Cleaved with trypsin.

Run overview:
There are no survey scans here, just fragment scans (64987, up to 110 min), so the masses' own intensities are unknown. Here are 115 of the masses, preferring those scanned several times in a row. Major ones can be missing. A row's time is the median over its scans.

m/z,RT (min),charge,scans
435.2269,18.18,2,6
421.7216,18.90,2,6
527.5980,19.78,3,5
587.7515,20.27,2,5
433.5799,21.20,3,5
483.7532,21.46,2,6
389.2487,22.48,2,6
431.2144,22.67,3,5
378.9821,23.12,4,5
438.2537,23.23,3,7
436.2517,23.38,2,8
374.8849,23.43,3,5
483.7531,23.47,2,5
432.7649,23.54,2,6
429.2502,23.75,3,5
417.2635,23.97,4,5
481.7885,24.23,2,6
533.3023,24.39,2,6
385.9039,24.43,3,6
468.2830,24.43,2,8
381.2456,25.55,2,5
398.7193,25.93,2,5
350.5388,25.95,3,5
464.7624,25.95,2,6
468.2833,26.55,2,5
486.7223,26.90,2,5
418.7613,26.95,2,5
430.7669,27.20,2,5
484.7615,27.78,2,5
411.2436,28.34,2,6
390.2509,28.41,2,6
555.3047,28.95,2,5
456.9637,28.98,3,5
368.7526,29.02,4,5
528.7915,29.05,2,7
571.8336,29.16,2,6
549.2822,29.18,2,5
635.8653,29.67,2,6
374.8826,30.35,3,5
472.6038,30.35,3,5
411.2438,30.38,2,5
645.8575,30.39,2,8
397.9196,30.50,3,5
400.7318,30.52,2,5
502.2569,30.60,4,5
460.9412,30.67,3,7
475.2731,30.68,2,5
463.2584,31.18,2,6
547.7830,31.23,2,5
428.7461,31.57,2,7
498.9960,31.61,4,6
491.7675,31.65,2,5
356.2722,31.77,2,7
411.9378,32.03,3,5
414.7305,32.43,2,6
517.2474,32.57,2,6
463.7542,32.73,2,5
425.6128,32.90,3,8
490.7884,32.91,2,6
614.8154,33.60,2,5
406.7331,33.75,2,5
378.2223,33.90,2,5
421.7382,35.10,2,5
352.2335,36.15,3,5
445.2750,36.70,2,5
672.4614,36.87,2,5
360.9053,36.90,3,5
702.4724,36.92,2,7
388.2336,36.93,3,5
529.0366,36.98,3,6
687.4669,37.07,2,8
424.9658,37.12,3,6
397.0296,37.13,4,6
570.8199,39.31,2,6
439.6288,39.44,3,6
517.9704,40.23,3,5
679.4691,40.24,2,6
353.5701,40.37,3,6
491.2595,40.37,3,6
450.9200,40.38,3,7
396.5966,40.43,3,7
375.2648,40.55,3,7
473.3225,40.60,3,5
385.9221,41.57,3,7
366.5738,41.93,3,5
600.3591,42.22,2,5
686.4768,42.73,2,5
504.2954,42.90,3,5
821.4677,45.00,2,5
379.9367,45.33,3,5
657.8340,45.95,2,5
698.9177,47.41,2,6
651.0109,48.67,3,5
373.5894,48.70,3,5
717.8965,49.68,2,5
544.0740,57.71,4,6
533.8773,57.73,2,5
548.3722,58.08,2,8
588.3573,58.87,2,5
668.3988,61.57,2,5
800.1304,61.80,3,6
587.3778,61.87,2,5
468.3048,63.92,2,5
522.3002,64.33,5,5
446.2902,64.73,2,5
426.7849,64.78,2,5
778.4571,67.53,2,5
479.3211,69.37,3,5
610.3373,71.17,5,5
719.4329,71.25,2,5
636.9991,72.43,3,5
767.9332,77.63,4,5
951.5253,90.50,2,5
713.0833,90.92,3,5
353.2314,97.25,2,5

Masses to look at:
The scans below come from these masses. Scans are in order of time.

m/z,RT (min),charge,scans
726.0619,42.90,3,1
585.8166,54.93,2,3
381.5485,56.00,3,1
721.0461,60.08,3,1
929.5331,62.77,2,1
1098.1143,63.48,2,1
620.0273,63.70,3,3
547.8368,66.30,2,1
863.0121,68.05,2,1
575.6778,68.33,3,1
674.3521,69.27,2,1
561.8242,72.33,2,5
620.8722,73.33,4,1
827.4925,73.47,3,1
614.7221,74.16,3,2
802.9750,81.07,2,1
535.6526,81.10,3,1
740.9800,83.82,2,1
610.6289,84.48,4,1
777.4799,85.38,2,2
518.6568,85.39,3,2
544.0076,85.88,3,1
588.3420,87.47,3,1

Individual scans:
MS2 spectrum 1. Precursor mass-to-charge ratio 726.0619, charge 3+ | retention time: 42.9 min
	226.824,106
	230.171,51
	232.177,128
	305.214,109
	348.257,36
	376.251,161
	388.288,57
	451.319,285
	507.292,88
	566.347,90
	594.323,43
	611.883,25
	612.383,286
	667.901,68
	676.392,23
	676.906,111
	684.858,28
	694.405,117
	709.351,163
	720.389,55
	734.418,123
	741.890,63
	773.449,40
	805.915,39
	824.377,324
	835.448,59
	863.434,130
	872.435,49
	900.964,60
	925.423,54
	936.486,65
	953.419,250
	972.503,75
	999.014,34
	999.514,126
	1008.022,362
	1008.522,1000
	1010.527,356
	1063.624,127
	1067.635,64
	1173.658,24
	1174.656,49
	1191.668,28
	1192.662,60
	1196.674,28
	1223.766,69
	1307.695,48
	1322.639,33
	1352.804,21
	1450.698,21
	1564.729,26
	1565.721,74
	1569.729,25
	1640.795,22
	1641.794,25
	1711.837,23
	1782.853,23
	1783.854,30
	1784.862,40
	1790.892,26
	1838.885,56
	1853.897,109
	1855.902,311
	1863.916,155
Peptide matches:
- [TMTpro]-AMSDDEPK[TMTpro]QDK[TMTpro]	0.99
Fragment ions:
whole tag 305.214
a1 348.257
b1 376.251
y1 451.319
b2 507.292
y2 566.347
b3 594.323
y5++ 612.383
y6-H2O++ 667.901
y3-H2O 676.392
y6++ 676.906
y3 694.405
b4 709.351
parent-NH3+++ 720.389
y7++ 734.418
b8++ 741.890
internal PK[TMTpro]QD 773.449
b9++ 805.915
b5 824.377
y9++ 835.448
b10++ 863.434
y10++ 900.964
a6 925.423
b6 953.419
y5 1223.766
y6 1352.804

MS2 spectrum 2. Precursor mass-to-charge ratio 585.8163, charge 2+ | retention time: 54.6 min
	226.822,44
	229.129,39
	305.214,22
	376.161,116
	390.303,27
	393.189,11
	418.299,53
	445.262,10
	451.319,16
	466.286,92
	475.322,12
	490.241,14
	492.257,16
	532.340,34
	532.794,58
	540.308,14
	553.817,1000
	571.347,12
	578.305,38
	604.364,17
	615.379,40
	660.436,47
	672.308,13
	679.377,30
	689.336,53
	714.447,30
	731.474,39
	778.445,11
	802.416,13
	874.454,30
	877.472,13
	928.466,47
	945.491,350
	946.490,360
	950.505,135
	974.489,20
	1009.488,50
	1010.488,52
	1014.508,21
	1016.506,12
Peptide matches:
- [TMTpro]-LGGM[Oxidation]VW[Dioxidation]R	0.40
Fragment ions:
whole tag 305.214
y2-NH3 376.161
a1 390.303
y2 393.189
b1 418.299
b2 475.322
y3 492.257
b3 532.340
parent-CH4SO++ 553.817
b4-CH4SO 615.379
b4 679.377
y6-CH4SO 689.336
b5-CH4SO 714.447
b5 778.445

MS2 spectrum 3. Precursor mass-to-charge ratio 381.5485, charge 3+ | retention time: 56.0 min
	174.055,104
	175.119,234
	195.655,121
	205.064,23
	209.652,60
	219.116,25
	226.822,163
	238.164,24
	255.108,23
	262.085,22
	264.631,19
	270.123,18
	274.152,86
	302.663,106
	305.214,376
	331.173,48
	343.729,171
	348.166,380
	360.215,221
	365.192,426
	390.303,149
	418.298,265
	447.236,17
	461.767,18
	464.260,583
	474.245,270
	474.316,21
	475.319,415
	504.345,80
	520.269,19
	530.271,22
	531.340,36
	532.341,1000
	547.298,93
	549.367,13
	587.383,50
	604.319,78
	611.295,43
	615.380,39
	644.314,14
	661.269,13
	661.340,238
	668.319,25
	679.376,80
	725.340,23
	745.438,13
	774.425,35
Peptide matches:
- [TMTpro]-LGGM[Oxidation]VW[Trp->Kynurenin]R	0.90
Fragment ions:
y1 175.119
internal GM[Oxidation] 205.064
internal GGM[Oxidation] 262.085
whole tag 305.214
y2-NH3 348.166
parent-CH4SO+++ 360.215
y2 365.192
a1 390.303
b1 418.298
y3-NH3 447.236
y3 464.260
b2 475.319
a3 504.345
b3 532.341
y4-CH4SO 547.298
y5-CH4SO 604.319
y4 611.295
b4-CH4SO 615.380
y6-CH4SO 661.340
y5 668.319
b4 679.376
y6 725.340

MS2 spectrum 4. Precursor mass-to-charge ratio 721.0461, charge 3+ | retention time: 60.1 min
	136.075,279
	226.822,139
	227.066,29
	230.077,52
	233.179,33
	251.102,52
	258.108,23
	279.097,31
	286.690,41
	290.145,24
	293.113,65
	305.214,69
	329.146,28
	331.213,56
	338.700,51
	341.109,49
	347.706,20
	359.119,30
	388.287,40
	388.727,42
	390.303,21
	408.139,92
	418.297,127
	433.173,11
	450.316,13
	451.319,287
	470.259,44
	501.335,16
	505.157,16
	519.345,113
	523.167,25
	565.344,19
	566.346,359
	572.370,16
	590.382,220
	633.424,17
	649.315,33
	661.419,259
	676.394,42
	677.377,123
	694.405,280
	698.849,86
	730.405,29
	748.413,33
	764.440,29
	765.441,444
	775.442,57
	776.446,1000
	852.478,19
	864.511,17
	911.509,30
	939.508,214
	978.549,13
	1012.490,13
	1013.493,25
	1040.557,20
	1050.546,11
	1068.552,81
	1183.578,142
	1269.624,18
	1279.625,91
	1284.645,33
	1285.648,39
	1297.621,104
Peptide matches:
- [TMTpro]-LTAADYEDNVAQDK[TMTpro]	0.99
Fragment ions:
Imm-Y 136.075
internal DN 230.077
internal DY-CO 251.102
internal AAD 258.108
internal DY 279.097
internal YE 293.113
whole tag 305.214
internal DNV 329.146
y3-H2O++ 338.700
internal EDN-H2O 341.109
y3++ 347.706
internal EDN 359.119
a1 390.303
internal DYE 408.139
b1 418.297
y1 451.319
b2-H2O 501.335
b2 519.345
internal DYED 523.167
y2 566.346
b3-H2O 572.370
b3 590.382
a4 633.424
b4 661.419
y3-H2O 676.394
y3-NH3 677.377
y3 694.405
y4-NH3 748.413
y4 765.441
b5 776.446
y5 864.511
a6 911.509
b6 939.508
y6 978.549
a7 1040.557
b7-H2O 1050.546
b7 1068.552
b8 1183.578
a9 1269.624
b9 1297.621

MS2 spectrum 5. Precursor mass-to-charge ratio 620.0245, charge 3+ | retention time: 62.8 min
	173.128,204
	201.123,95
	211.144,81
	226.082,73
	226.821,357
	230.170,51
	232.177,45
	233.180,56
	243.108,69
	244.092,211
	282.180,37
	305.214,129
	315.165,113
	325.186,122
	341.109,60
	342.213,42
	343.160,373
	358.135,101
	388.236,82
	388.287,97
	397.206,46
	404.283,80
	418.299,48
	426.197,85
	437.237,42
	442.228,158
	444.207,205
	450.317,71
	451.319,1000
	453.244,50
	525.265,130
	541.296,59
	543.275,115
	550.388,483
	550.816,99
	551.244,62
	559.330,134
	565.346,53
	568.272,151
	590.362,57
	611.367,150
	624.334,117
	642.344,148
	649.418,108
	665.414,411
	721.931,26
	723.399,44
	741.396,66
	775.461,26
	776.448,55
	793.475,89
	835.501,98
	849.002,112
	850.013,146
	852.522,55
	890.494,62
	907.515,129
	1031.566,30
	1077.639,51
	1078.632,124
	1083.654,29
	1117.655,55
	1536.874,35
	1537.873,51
Peptide matches:
- TVNEVVVPINQDVK[TMTpro]	0.99
Fragment ions:
a2 173.128
b2 201.123
internal PI 211.144
internal NE-H2O 226.082
internal NQ 243.108
internal NE 244.092
whole tag 305.214
b3 315.165
internal PIN 325.186
internal VNE 343.160
internal NQD 358.135
y4-H2O++ 388.236
b4-H2O 426.197
internal VNEV 442.228
b4 444.207
y1 451.319
internal PINQ 453.244
b5-H2O 525.265
b5 543.275
y2 550.388
y7-NH3++ 550.816
y7++ 559.330
internal PINQD 568.272
b6-H2O 624.334
b6 642.344
y3 665.414
b7-H2O 723.399
y4-H2O 775.461
y4-NH3 776.448
y4 793.475
y5-NH3 890.494
y5 907.515
y7 1117.655

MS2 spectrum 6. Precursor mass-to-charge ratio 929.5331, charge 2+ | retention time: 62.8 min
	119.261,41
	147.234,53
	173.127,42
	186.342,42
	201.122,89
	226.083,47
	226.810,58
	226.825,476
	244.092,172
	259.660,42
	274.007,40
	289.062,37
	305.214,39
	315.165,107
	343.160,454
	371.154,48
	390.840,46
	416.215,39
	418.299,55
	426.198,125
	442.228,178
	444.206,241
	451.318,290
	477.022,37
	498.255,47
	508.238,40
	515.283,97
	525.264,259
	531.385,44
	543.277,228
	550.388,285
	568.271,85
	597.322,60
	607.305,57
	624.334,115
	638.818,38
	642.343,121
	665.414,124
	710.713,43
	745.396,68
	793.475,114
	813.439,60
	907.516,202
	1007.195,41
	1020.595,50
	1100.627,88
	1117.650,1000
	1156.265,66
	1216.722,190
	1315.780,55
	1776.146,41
Same neutral mass as scan 5, at another charge and at about the same time. Shared peaks include scan 5's b5, b6, y1, y2, y3, y4, y5 and y7.
Peptide matches:
- TVNEVVVPINQDVK[TMTpro]	0.99
Fragment ions:
a2 173.127
b2 201.122
internal NE-H2O 226.083
internal NE 244.092
whole tag 305.214
b3 315.165
internal VNE 343.160
a4 416.215
b4-H2O 426.198
internal VNEV 442.228
b4 444.206
y1 451.318
a5 515.283
b5-H2O 525.264
b5 543.277
y2 550.388
internal PINQD 568.271
b6-H2O 624.334
b6 642.343
y3 665.414
y4 793.475
y5 907.516
y6 1020.595
y7-NH3 1100.627
y7 1117.650
y8 1216.722
y9 1315.780

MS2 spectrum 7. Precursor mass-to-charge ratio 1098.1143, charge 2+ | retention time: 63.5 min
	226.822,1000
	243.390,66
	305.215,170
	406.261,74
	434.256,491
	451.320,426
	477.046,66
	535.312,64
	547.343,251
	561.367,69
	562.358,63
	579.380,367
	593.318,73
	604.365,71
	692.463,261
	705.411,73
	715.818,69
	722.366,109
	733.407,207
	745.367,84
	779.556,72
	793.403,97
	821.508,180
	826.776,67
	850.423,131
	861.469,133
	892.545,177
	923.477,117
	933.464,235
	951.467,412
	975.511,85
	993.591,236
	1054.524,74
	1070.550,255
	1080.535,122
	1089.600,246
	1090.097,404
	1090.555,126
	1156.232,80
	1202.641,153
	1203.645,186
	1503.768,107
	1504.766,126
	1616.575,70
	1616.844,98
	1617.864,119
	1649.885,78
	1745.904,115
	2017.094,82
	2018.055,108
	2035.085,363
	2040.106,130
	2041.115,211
Peptide matches:
- [TMTpro]-EIGEQNNLTAEIQK[TMTpro]	0.99
Fragment ions:
whole tag 305.215
a1 406.261
b1 434.256
y1 451.320
b2 547.343
y2-H2O 561.367
y2-NH3 562.358
y2 579.380
b3 604.365
y3 692.463
a4 705.411
b4 733.407
y4 821.508
b5 861.469
y5 892.545
b6 975.511
y6 993.591
parent-NH3++ 1089.600
parent-NH3++ 13C 1090.097
b8 1202.641
b8 13C 1203.645
b11 1503.768
b11 13C 1504.766
b12 1616.844

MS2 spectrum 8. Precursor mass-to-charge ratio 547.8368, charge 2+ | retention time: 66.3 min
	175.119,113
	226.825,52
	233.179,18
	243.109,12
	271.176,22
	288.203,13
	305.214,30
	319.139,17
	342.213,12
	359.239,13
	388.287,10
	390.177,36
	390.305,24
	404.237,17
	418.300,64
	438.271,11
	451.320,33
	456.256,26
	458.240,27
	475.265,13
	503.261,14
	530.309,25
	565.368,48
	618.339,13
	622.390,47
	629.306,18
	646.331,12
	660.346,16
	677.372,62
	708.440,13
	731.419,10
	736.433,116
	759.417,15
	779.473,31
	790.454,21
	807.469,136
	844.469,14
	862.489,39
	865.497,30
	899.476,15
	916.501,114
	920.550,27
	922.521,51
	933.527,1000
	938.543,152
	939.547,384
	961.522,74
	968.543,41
Peptide matches:
- [TMTpro]-LFGNAIR	0.99
Fragment ions:
y1 175.119
internal GNA 243.109
y2-NH3 271.176
y2 288.203
whole tag 305.214
internal FGN 319.139
y3-NH3 342.213
y3 359.239
internal FGNA 390.177
a1 390.305
b1 418.300
y4-NH3 456.256
y5 530.309
b2 565.368
b3 622.390
y6-NH3 660.346
y6 677.372
a4 708.440
b4 736.433
a5 779.473
b5-NH3 790.454
b5 807.469
b6 920.550

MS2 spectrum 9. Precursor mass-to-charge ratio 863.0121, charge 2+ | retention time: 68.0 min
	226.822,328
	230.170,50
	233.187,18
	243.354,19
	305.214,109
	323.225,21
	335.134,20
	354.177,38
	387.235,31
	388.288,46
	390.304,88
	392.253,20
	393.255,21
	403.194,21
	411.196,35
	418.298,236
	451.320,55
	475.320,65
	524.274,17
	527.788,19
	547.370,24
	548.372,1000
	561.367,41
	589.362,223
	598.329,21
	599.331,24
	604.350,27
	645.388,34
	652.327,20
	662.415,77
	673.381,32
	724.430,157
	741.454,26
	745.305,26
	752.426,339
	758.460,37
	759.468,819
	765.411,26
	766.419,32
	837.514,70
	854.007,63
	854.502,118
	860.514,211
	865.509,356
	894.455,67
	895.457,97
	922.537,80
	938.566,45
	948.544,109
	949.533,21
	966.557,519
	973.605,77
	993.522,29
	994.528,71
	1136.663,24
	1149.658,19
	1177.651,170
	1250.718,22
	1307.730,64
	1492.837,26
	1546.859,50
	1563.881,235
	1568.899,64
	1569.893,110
Peptide matches:
- [TMTpro]-LGNYLTPNPK[TMTpro]	0.99
Fragment ions:
whole tag 305.214
internal GNY 335.134
a1 390.304
b1 418.298
y1 451.320
b2 475.320
y2 548.372
a3 561.367
b3 589.362
y3-NH3 645.388
y3 662.415
a4 724.430
y4-H2O 741.454
b4 752.426
y4 759.468
a5 837.514
parent-H2O++ 854.007
parent-NH3++ 854.502
y5 860.514
b5 865.509
a6 938.566
b6-H2O 948.544
b6-NH3 949.533
b6 966.557
y6 973.605
y7 1136.663
a8 1149.658
b8 1177.651
y9 1307.730
Probable second peptide in the scan: [TMTpro]-SEMLEVPQQGIST (2+, m/z 861.95): b3 652.327, b4 765.411, b5 894.455, b6 993.522

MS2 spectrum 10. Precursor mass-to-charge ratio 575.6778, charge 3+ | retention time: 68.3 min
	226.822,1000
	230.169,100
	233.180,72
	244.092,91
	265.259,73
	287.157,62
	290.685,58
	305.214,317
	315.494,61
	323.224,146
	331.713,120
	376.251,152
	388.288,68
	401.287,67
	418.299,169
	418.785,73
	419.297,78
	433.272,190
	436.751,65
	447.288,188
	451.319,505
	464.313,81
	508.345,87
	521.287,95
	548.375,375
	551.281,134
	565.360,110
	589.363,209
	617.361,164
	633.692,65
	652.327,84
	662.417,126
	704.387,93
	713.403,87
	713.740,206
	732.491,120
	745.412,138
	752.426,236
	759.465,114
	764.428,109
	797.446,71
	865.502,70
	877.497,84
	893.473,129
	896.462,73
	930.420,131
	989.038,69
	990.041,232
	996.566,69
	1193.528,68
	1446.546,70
Same neutral mass as scan 9, in a different charge state and at about the same time. Recurring here: scan 9's b1, b3, b4, b5, y1, y2, y3 and y4.
Peptide matches:
- [TMTpro]-LGNYLTPNPK[TMTpro]	0.99
Fragment ions:
whole tag 305.214
y3++ 331.713
b1 418.299
y1 451.319
y2 548.375
b3 589.363
y3 662.417
b4 752.426
y4 759.465
b5 865.502

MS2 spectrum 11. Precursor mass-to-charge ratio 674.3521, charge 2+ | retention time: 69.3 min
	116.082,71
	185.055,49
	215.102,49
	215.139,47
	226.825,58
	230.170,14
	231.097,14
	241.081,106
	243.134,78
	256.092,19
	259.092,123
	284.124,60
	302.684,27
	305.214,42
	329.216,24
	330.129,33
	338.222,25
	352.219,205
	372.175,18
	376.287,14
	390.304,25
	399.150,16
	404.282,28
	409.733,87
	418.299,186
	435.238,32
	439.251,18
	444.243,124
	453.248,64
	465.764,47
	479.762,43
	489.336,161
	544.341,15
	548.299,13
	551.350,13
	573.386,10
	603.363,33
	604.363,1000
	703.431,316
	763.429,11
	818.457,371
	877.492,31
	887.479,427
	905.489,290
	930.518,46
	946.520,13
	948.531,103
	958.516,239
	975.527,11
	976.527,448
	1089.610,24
Peptide matches: not identified

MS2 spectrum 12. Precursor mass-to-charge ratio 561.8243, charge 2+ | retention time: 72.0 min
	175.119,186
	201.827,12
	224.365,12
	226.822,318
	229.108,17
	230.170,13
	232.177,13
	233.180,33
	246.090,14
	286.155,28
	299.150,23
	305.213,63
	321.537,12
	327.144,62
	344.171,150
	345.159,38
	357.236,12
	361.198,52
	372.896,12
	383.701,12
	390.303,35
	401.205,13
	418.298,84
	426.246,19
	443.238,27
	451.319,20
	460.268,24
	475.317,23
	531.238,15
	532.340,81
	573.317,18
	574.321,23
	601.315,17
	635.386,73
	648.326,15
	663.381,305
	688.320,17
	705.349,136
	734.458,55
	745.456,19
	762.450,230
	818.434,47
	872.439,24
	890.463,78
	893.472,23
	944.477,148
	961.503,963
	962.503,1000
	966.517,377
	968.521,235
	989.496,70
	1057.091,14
Compared with scan 3, this peptide measures about 19.99 Da lighter. Recurring here: scan 3's b1, b2, b3 and y1. Moved by the same mass: scan 3's y5 to 648.326, y6 to 705.349.
Peptide matches:
- [TMTpro]-LGGMVWR	0.99
Fragment ions:
y1 175.119
internal GGM 246.090
whole tag 305.213
y2-NH3 344.171
internal GGMV 345.159
y2 361.198
a1 390.303
b1 418.298
y3-NH3 443.238
y3 460.268
b2 475.317
b3 532.340
a4 635.386
y5 648.326
b4 663.381
y6-NH3 688.320
y6 705.349
a5 734.458
b5 762.450

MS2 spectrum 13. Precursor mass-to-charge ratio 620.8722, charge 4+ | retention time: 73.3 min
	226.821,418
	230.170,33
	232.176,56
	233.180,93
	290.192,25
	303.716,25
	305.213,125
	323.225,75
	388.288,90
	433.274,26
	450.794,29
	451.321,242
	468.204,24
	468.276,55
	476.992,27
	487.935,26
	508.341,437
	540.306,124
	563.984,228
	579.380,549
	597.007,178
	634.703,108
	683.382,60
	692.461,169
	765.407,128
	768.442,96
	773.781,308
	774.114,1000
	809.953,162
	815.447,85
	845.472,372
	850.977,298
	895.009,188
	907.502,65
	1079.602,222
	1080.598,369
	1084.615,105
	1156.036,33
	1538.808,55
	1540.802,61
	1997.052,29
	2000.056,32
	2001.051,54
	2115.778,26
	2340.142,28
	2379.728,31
Peptide matches:
- [TMTpro]-YK[TMTpro]QEQTPLAVIAGK[TMTpro] and a sodium ion in place of a proton (+21.982 Da), position not fixed by the fragments	0.90
Fragment ions:
y3++ 290.192
whole tag 305.213
b2++ 450.794
y1 451.321
b1 468.276
y2 508.341
y3 579.380
y4 692.461
b8++ 809.953
b9++ 845.472
b10++ 895.009

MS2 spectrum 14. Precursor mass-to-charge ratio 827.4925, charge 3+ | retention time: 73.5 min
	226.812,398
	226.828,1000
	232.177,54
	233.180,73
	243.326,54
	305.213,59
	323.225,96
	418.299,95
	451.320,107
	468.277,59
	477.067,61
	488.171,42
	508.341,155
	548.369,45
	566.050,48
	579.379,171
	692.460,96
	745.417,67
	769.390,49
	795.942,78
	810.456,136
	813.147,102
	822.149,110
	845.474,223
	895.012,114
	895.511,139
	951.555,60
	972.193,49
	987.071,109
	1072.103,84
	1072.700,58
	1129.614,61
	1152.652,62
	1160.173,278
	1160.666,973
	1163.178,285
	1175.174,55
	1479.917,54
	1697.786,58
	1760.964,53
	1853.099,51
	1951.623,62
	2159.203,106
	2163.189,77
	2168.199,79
Same neutral mass as scan 13, in a different charge state and at about the same time. Recurring here: scan 13's b1, b9++, b10++, y1, y2, y3 and y4.
Peptide matches:
- [TMTpro]-YK[TMTpro]QEQTPLAVIAGK[TMTpro] with a sodium ion in place of a proton (+21.982 Da); the site is not settled	0.90
Fragment ions:
whole tag 305.213
y1 451.320
b1 468.277
y2 508.341
y3 579.379
y4 692.460
b9++ 845.474
b10++ 895.012
b10++ 13C 895.511
b11++ 951.555
b12++ 987.071
y8 1072.700

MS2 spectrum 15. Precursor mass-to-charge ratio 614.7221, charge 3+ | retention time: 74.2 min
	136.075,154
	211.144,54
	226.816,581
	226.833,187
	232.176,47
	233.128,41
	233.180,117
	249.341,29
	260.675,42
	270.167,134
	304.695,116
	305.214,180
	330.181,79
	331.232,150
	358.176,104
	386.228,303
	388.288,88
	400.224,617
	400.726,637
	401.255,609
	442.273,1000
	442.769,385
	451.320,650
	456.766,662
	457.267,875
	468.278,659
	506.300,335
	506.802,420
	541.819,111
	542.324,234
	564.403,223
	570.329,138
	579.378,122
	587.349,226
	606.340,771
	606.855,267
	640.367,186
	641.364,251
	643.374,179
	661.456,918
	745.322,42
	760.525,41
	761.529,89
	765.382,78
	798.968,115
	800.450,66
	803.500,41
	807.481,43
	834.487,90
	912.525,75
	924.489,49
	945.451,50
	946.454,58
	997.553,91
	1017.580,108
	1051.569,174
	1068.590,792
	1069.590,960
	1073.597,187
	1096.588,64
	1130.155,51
Peptide matches:
- [TMTpro]-HPPYLVAVPLK[TMTpro]	0.99
Fragment ions:
Imm-Y 136.075
b2++ 270.167
whole tag 305.214
y3++ 331.232
internal PPY 358.176
b4++ 400.224
b4++ 13C 400.726
b1 442.273
y1 451.320
b5++ 456.766
b6++ 506.300
b6++ 13C 506.802
b7++ 541.819
y2 564.403
internal PPYLV 570.329
internal PPYLVA 641.364
y3 661.456
y4 760.525
b5 912.525

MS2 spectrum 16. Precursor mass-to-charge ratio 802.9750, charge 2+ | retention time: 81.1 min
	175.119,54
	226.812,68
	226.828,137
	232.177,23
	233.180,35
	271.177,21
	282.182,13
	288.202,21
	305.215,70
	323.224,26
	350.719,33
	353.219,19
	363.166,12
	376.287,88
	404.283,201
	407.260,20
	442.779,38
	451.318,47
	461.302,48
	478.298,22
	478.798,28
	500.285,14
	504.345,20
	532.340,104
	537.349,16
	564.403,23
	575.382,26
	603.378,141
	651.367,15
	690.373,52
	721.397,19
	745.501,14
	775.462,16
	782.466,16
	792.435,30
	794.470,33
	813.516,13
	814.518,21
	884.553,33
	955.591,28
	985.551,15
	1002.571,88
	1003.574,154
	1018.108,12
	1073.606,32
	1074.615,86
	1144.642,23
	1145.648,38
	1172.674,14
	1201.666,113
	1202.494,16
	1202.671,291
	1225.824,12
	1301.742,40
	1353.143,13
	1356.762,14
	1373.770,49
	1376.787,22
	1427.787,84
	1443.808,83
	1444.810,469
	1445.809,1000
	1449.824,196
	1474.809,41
Peptide matches:
- [TMTpro]-VGAAPLAAFSQIR	0.99
Fragment ions:
y1 175.119
y2-NH3 271.177
internal APL 282.182
y2 288.202
whole tag 305.215
internal AAPL 353.219
internal FSQ 363.166
a1 376.287
b1 404.283
b2 461.302
internal PLAAF 500.285
a3 504.345
b3 532.340
a4 575.382
b4 603.378
y6 721.397
y7 792.435
b6 813.516
b7 884.553
b8 955.591
y9-NH3 985.551
y9 1002.571
y10 1073.606
y11 1144.642
y12 1201.666

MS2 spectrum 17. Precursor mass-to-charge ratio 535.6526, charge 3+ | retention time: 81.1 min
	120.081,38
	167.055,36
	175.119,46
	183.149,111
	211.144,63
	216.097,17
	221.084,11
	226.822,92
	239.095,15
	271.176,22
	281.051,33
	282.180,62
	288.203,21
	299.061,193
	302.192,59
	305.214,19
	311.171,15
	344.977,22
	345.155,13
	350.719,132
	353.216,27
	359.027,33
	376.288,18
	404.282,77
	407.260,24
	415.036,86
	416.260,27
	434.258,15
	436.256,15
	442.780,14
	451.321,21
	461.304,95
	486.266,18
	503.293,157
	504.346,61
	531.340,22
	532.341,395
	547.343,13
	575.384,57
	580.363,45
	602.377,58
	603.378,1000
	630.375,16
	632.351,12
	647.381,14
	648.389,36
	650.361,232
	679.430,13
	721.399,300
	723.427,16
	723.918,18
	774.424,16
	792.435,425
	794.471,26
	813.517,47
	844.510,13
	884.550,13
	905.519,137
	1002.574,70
The same neutral mass as scan 16, at another charge and at about the same time. Recurring here: scan 16's b4, b6, b7, y1, y2, y6, y7 and y9.
Peptide matches:
- [TMTpro]-VGAAPLAAFSQIR	0.99
Fragment ions:
Imm-F 120.081
y1 175.119
internal PL-CO 183.149
internal PL 211.144
internal SQ 216.097
y2-NH3 271.176
internal APL 282.180
y2 288.203
whole tag 305.214
internal AAPL 353.216
a1 376.288
b1 404.282
y3 416.260
b2 461.304
y4-NH3 486.266
y4 503.293
a3 504.346
b3 532.341
a4 575.384
b4 603.378
y5-H2O 632.351
y5 650.361
y6 721.399
y7-H2O 774.424
y7 792.435
b6 813.517
b7 884.550
y8 905.519
y9 1002.574

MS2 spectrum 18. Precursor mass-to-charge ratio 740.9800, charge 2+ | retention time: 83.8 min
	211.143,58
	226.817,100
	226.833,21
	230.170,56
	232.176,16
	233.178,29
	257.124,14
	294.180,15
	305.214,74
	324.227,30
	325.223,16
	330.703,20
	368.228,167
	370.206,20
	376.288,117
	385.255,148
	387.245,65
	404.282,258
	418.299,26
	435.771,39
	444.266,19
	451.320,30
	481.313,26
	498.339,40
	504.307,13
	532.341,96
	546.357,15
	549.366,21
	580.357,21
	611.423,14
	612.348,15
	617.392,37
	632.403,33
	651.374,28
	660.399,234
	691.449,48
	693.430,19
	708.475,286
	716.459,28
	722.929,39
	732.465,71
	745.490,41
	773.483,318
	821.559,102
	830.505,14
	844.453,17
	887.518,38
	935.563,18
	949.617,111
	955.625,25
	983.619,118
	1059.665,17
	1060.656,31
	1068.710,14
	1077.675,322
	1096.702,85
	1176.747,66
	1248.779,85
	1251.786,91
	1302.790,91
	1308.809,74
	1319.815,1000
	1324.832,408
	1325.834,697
Peptide matches:
- [TMTpro]-VQQLPLLPLR	0.99
Fragment ions:
internal LP 211.143
internal QQ 257.124
whole tag 305.214
internal LPL 324.227
y3-NH3 368.228
internal QQL 370.206
a1 376.288
y3 385.255
b1 404.282
y4-NH3 481.313
y4 498.339
b2 532.341
y5 611.423
a3 632.403
b3 660.399
y6-NH3 691.449
y6 708.475
parent-NH3++ 732.465
a4 745.490
b4 773.483
y7 821.559
y8 949.617
a6 955.625
b6 983.619
y9-NH3 1060.656
a7 1068.710
y9 1077.675
b7 1096.702

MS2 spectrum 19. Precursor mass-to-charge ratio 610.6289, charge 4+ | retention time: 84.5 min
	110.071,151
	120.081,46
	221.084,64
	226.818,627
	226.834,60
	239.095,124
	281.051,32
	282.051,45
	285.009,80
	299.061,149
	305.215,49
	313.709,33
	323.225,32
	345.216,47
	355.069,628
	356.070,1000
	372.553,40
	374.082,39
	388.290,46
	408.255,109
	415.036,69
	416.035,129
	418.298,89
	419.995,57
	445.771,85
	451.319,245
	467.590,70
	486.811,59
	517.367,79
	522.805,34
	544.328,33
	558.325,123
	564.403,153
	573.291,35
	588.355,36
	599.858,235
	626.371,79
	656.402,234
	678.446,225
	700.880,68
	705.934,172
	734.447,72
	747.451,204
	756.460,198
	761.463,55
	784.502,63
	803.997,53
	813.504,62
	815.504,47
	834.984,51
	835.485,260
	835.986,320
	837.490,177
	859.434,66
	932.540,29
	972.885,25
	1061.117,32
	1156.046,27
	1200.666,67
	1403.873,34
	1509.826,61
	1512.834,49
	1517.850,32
Peptide matches:
- [TMTpro]-IRDIIGPELVTLHNLK[TMTpro]	0.99
Fragment ions:
Imm-H 110.071
whole tag 305.215
b3++ 345.216
y4++ 408.255
b1 418.298
y1 451.319
b6++ 486.811
y2 564.403
b8++ 599.858
b9++ 656.402
y3 678.446
b10++ 705.934
y10++ 734.447
b11-H2O++ 747.451
b11++ 756.460
b4-H2O 784.502
b12-H2O++ 803.997
y4 815.504

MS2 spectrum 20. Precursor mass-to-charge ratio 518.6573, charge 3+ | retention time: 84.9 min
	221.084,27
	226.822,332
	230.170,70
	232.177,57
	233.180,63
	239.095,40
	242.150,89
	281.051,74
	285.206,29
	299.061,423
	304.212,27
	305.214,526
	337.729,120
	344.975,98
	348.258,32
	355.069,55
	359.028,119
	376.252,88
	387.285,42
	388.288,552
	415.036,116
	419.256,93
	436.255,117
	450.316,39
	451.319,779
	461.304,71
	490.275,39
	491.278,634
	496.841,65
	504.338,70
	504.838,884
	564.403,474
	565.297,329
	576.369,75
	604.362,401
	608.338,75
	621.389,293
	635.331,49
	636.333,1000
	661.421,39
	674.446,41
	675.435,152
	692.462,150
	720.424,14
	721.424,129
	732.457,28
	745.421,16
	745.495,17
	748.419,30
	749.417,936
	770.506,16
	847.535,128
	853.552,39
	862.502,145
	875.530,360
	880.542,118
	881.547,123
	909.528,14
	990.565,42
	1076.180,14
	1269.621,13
Peptide matches:
- [TMTpro]-MEALLQLK[TMTpro]	0.99
Fragment ions:
whole tag 305.214
b1 436.255
y1 451.319
y2 564.403
b2 565.297
a3 608.338
b3 636.333
y3-NH3 675.435
y3 692.462
a4 721.424
b4 749.417
b5 862.502
b6 990.565

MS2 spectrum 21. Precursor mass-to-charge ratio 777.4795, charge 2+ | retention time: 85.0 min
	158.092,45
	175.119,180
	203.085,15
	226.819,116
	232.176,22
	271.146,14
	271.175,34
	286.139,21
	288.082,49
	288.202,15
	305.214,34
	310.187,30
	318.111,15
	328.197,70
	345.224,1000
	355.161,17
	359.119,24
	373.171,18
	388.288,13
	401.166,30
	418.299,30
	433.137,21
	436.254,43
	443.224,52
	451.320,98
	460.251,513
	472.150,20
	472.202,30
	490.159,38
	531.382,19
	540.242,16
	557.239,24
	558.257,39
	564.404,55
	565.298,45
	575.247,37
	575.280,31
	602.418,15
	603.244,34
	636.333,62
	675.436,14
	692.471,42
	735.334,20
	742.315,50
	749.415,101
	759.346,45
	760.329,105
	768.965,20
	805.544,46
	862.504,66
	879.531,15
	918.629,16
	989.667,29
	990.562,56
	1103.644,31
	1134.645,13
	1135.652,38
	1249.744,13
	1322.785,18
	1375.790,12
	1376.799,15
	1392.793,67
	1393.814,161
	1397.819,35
The same neutral mass as scan 20, at another charge and at about the same time. Shared peaks include that scan's b2, b3, b4, b5, b6, y1, y2 and y3.
Peptide matches:
- [TMTpro]-MEALLQLK[TMTpro]	0.99
Fragment ions:
whole tag 305.214
b1 436.254
y1 451.320
y2 564.404
b2 565.298
b3 636.333
y3-NH3 675.436
y3 692.471
b4 749.415
parent-NH3++ 768.965
y4 805.544
b5 862.504
y5 918.629
y6 989.667
b6 990.562
b7 1103.644

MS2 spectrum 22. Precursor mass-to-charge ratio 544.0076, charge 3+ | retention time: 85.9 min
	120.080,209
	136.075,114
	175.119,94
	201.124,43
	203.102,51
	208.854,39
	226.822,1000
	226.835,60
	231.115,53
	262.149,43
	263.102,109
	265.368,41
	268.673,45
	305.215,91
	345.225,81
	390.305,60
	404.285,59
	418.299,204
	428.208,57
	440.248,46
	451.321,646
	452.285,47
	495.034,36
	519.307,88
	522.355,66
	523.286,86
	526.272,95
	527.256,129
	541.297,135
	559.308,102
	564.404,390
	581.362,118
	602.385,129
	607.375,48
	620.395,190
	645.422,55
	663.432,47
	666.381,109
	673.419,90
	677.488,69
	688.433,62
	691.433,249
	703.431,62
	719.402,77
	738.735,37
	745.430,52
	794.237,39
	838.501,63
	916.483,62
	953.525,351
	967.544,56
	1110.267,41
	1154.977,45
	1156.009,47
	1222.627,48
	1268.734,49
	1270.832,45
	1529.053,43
Peptide matches:
- [TMTpro]-ITTAFDIIK[TMTpro]	0.99
Fragment ions:
Imm-F 120.080
internal TT 203.102
internal FD 263.102
whole tag 305.215
a1 390.305
b1 418.299
y1 451.321
y2 564.404
b3-H2O 602.385
b3 620.395
a4 663.432
b4-H2O 673.419
y3 677.488
b4 691.433
b5 838.501
b6 953.525

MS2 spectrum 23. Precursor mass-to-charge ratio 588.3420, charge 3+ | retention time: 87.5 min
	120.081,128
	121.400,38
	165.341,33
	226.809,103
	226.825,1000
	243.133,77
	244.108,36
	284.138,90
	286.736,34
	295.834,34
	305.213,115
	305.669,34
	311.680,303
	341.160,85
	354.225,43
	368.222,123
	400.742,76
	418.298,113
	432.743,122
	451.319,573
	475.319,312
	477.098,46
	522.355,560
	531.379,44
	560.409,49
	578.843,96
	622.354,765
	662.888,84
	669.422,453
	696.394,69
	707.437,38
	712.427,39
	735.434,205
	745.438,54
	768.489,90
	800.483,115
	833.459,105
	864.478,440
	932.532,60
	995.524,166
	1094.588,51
Peptide matches:
- [TMTpro]-LGM[Oxidation]LEMVFAK[TMTpro]	0.99
Fragment ions:
Imm-F 120.081
internal LE 243.133
whole tag 305.213
b1 418.298
y1 451.319
b2 475.319
y2 522.355
b3 622.354
y3 669.422
a4 707.437
b4 735.434
y4 768.489
b5-CH4SO 800.483
b5 864.478
b6 995.524
b7 1094.588

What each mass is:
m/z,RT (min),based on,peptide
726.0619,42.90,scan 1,[TMTpro]-AMSDDEPK[TMTpro]QDK[TMTpro]
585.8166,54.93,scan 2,[TMTpro]-LGGM[Oxidation]VW[Dioxidation]R (only a guess)
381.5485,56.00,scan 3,[TMTpro]-LGGM[Oxidation]VW[Trp->Kynurenin]R
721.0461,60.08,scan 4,[TMTpro]-LTAADYEDNVAQDK[TMTpro]
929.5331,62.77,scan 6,TVNEVVVPINQDVK[TMTpro]
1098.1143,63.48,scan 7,[TMTpro]-EIGEQNNLTAEIQK[TMTpro]
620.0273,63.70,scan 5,TVNEVVVPINQDVK[TMTpro]
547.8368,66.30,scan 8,[TMTpro]-LFGNAIR
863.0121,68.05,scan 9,[TMTpro]-LGNYLTPNPK[TMTpro]
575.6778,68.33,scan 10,[TMTpro]-LGNYLTPNPK[TMTpro]
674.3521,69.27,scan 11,unknown
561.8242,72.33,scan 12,[TMTpro]-LGGMVWR
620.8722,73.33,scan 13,"[TMTpro]-YK[TMTpro]QEQTPLAVIAGK[TMTpro] plus a sodium ion in place of a proton (+21.982 Da), site not determined"
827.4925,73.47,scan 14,"[TMTpro]-YK[TMTpro]QEQTPLAVIAGK[TMTpro] plus a sodium ion in place of a proton (+21.982 Da), site not determined"
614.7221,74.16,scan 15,[TMTpro]-HPPYLVAVPLK[TMTpro]
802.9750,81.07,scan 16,[TMTpro]-VGAAPLAAFSQIR
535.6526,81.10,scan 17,[TMTpro]-VGAAPLAAFSQIR
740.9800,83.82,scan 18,[TMTpro]-VQQLPLLPLR
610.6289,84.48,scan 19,[TMTpro]-IRDIIGPELVTLHNLK[TMTpro]
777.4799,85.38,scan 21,[TMTpro]-MEALLQLK[TMTpro]
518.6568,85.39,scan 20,[TMTpro]-MEALLQLK[TMTpro]
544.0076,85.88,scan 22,[TMTpro]-ITTAFDIIK[TMTpro]
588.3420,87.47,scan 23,[TMTpro]-LGM[Oxidation]LEMVFAK[TMTpro]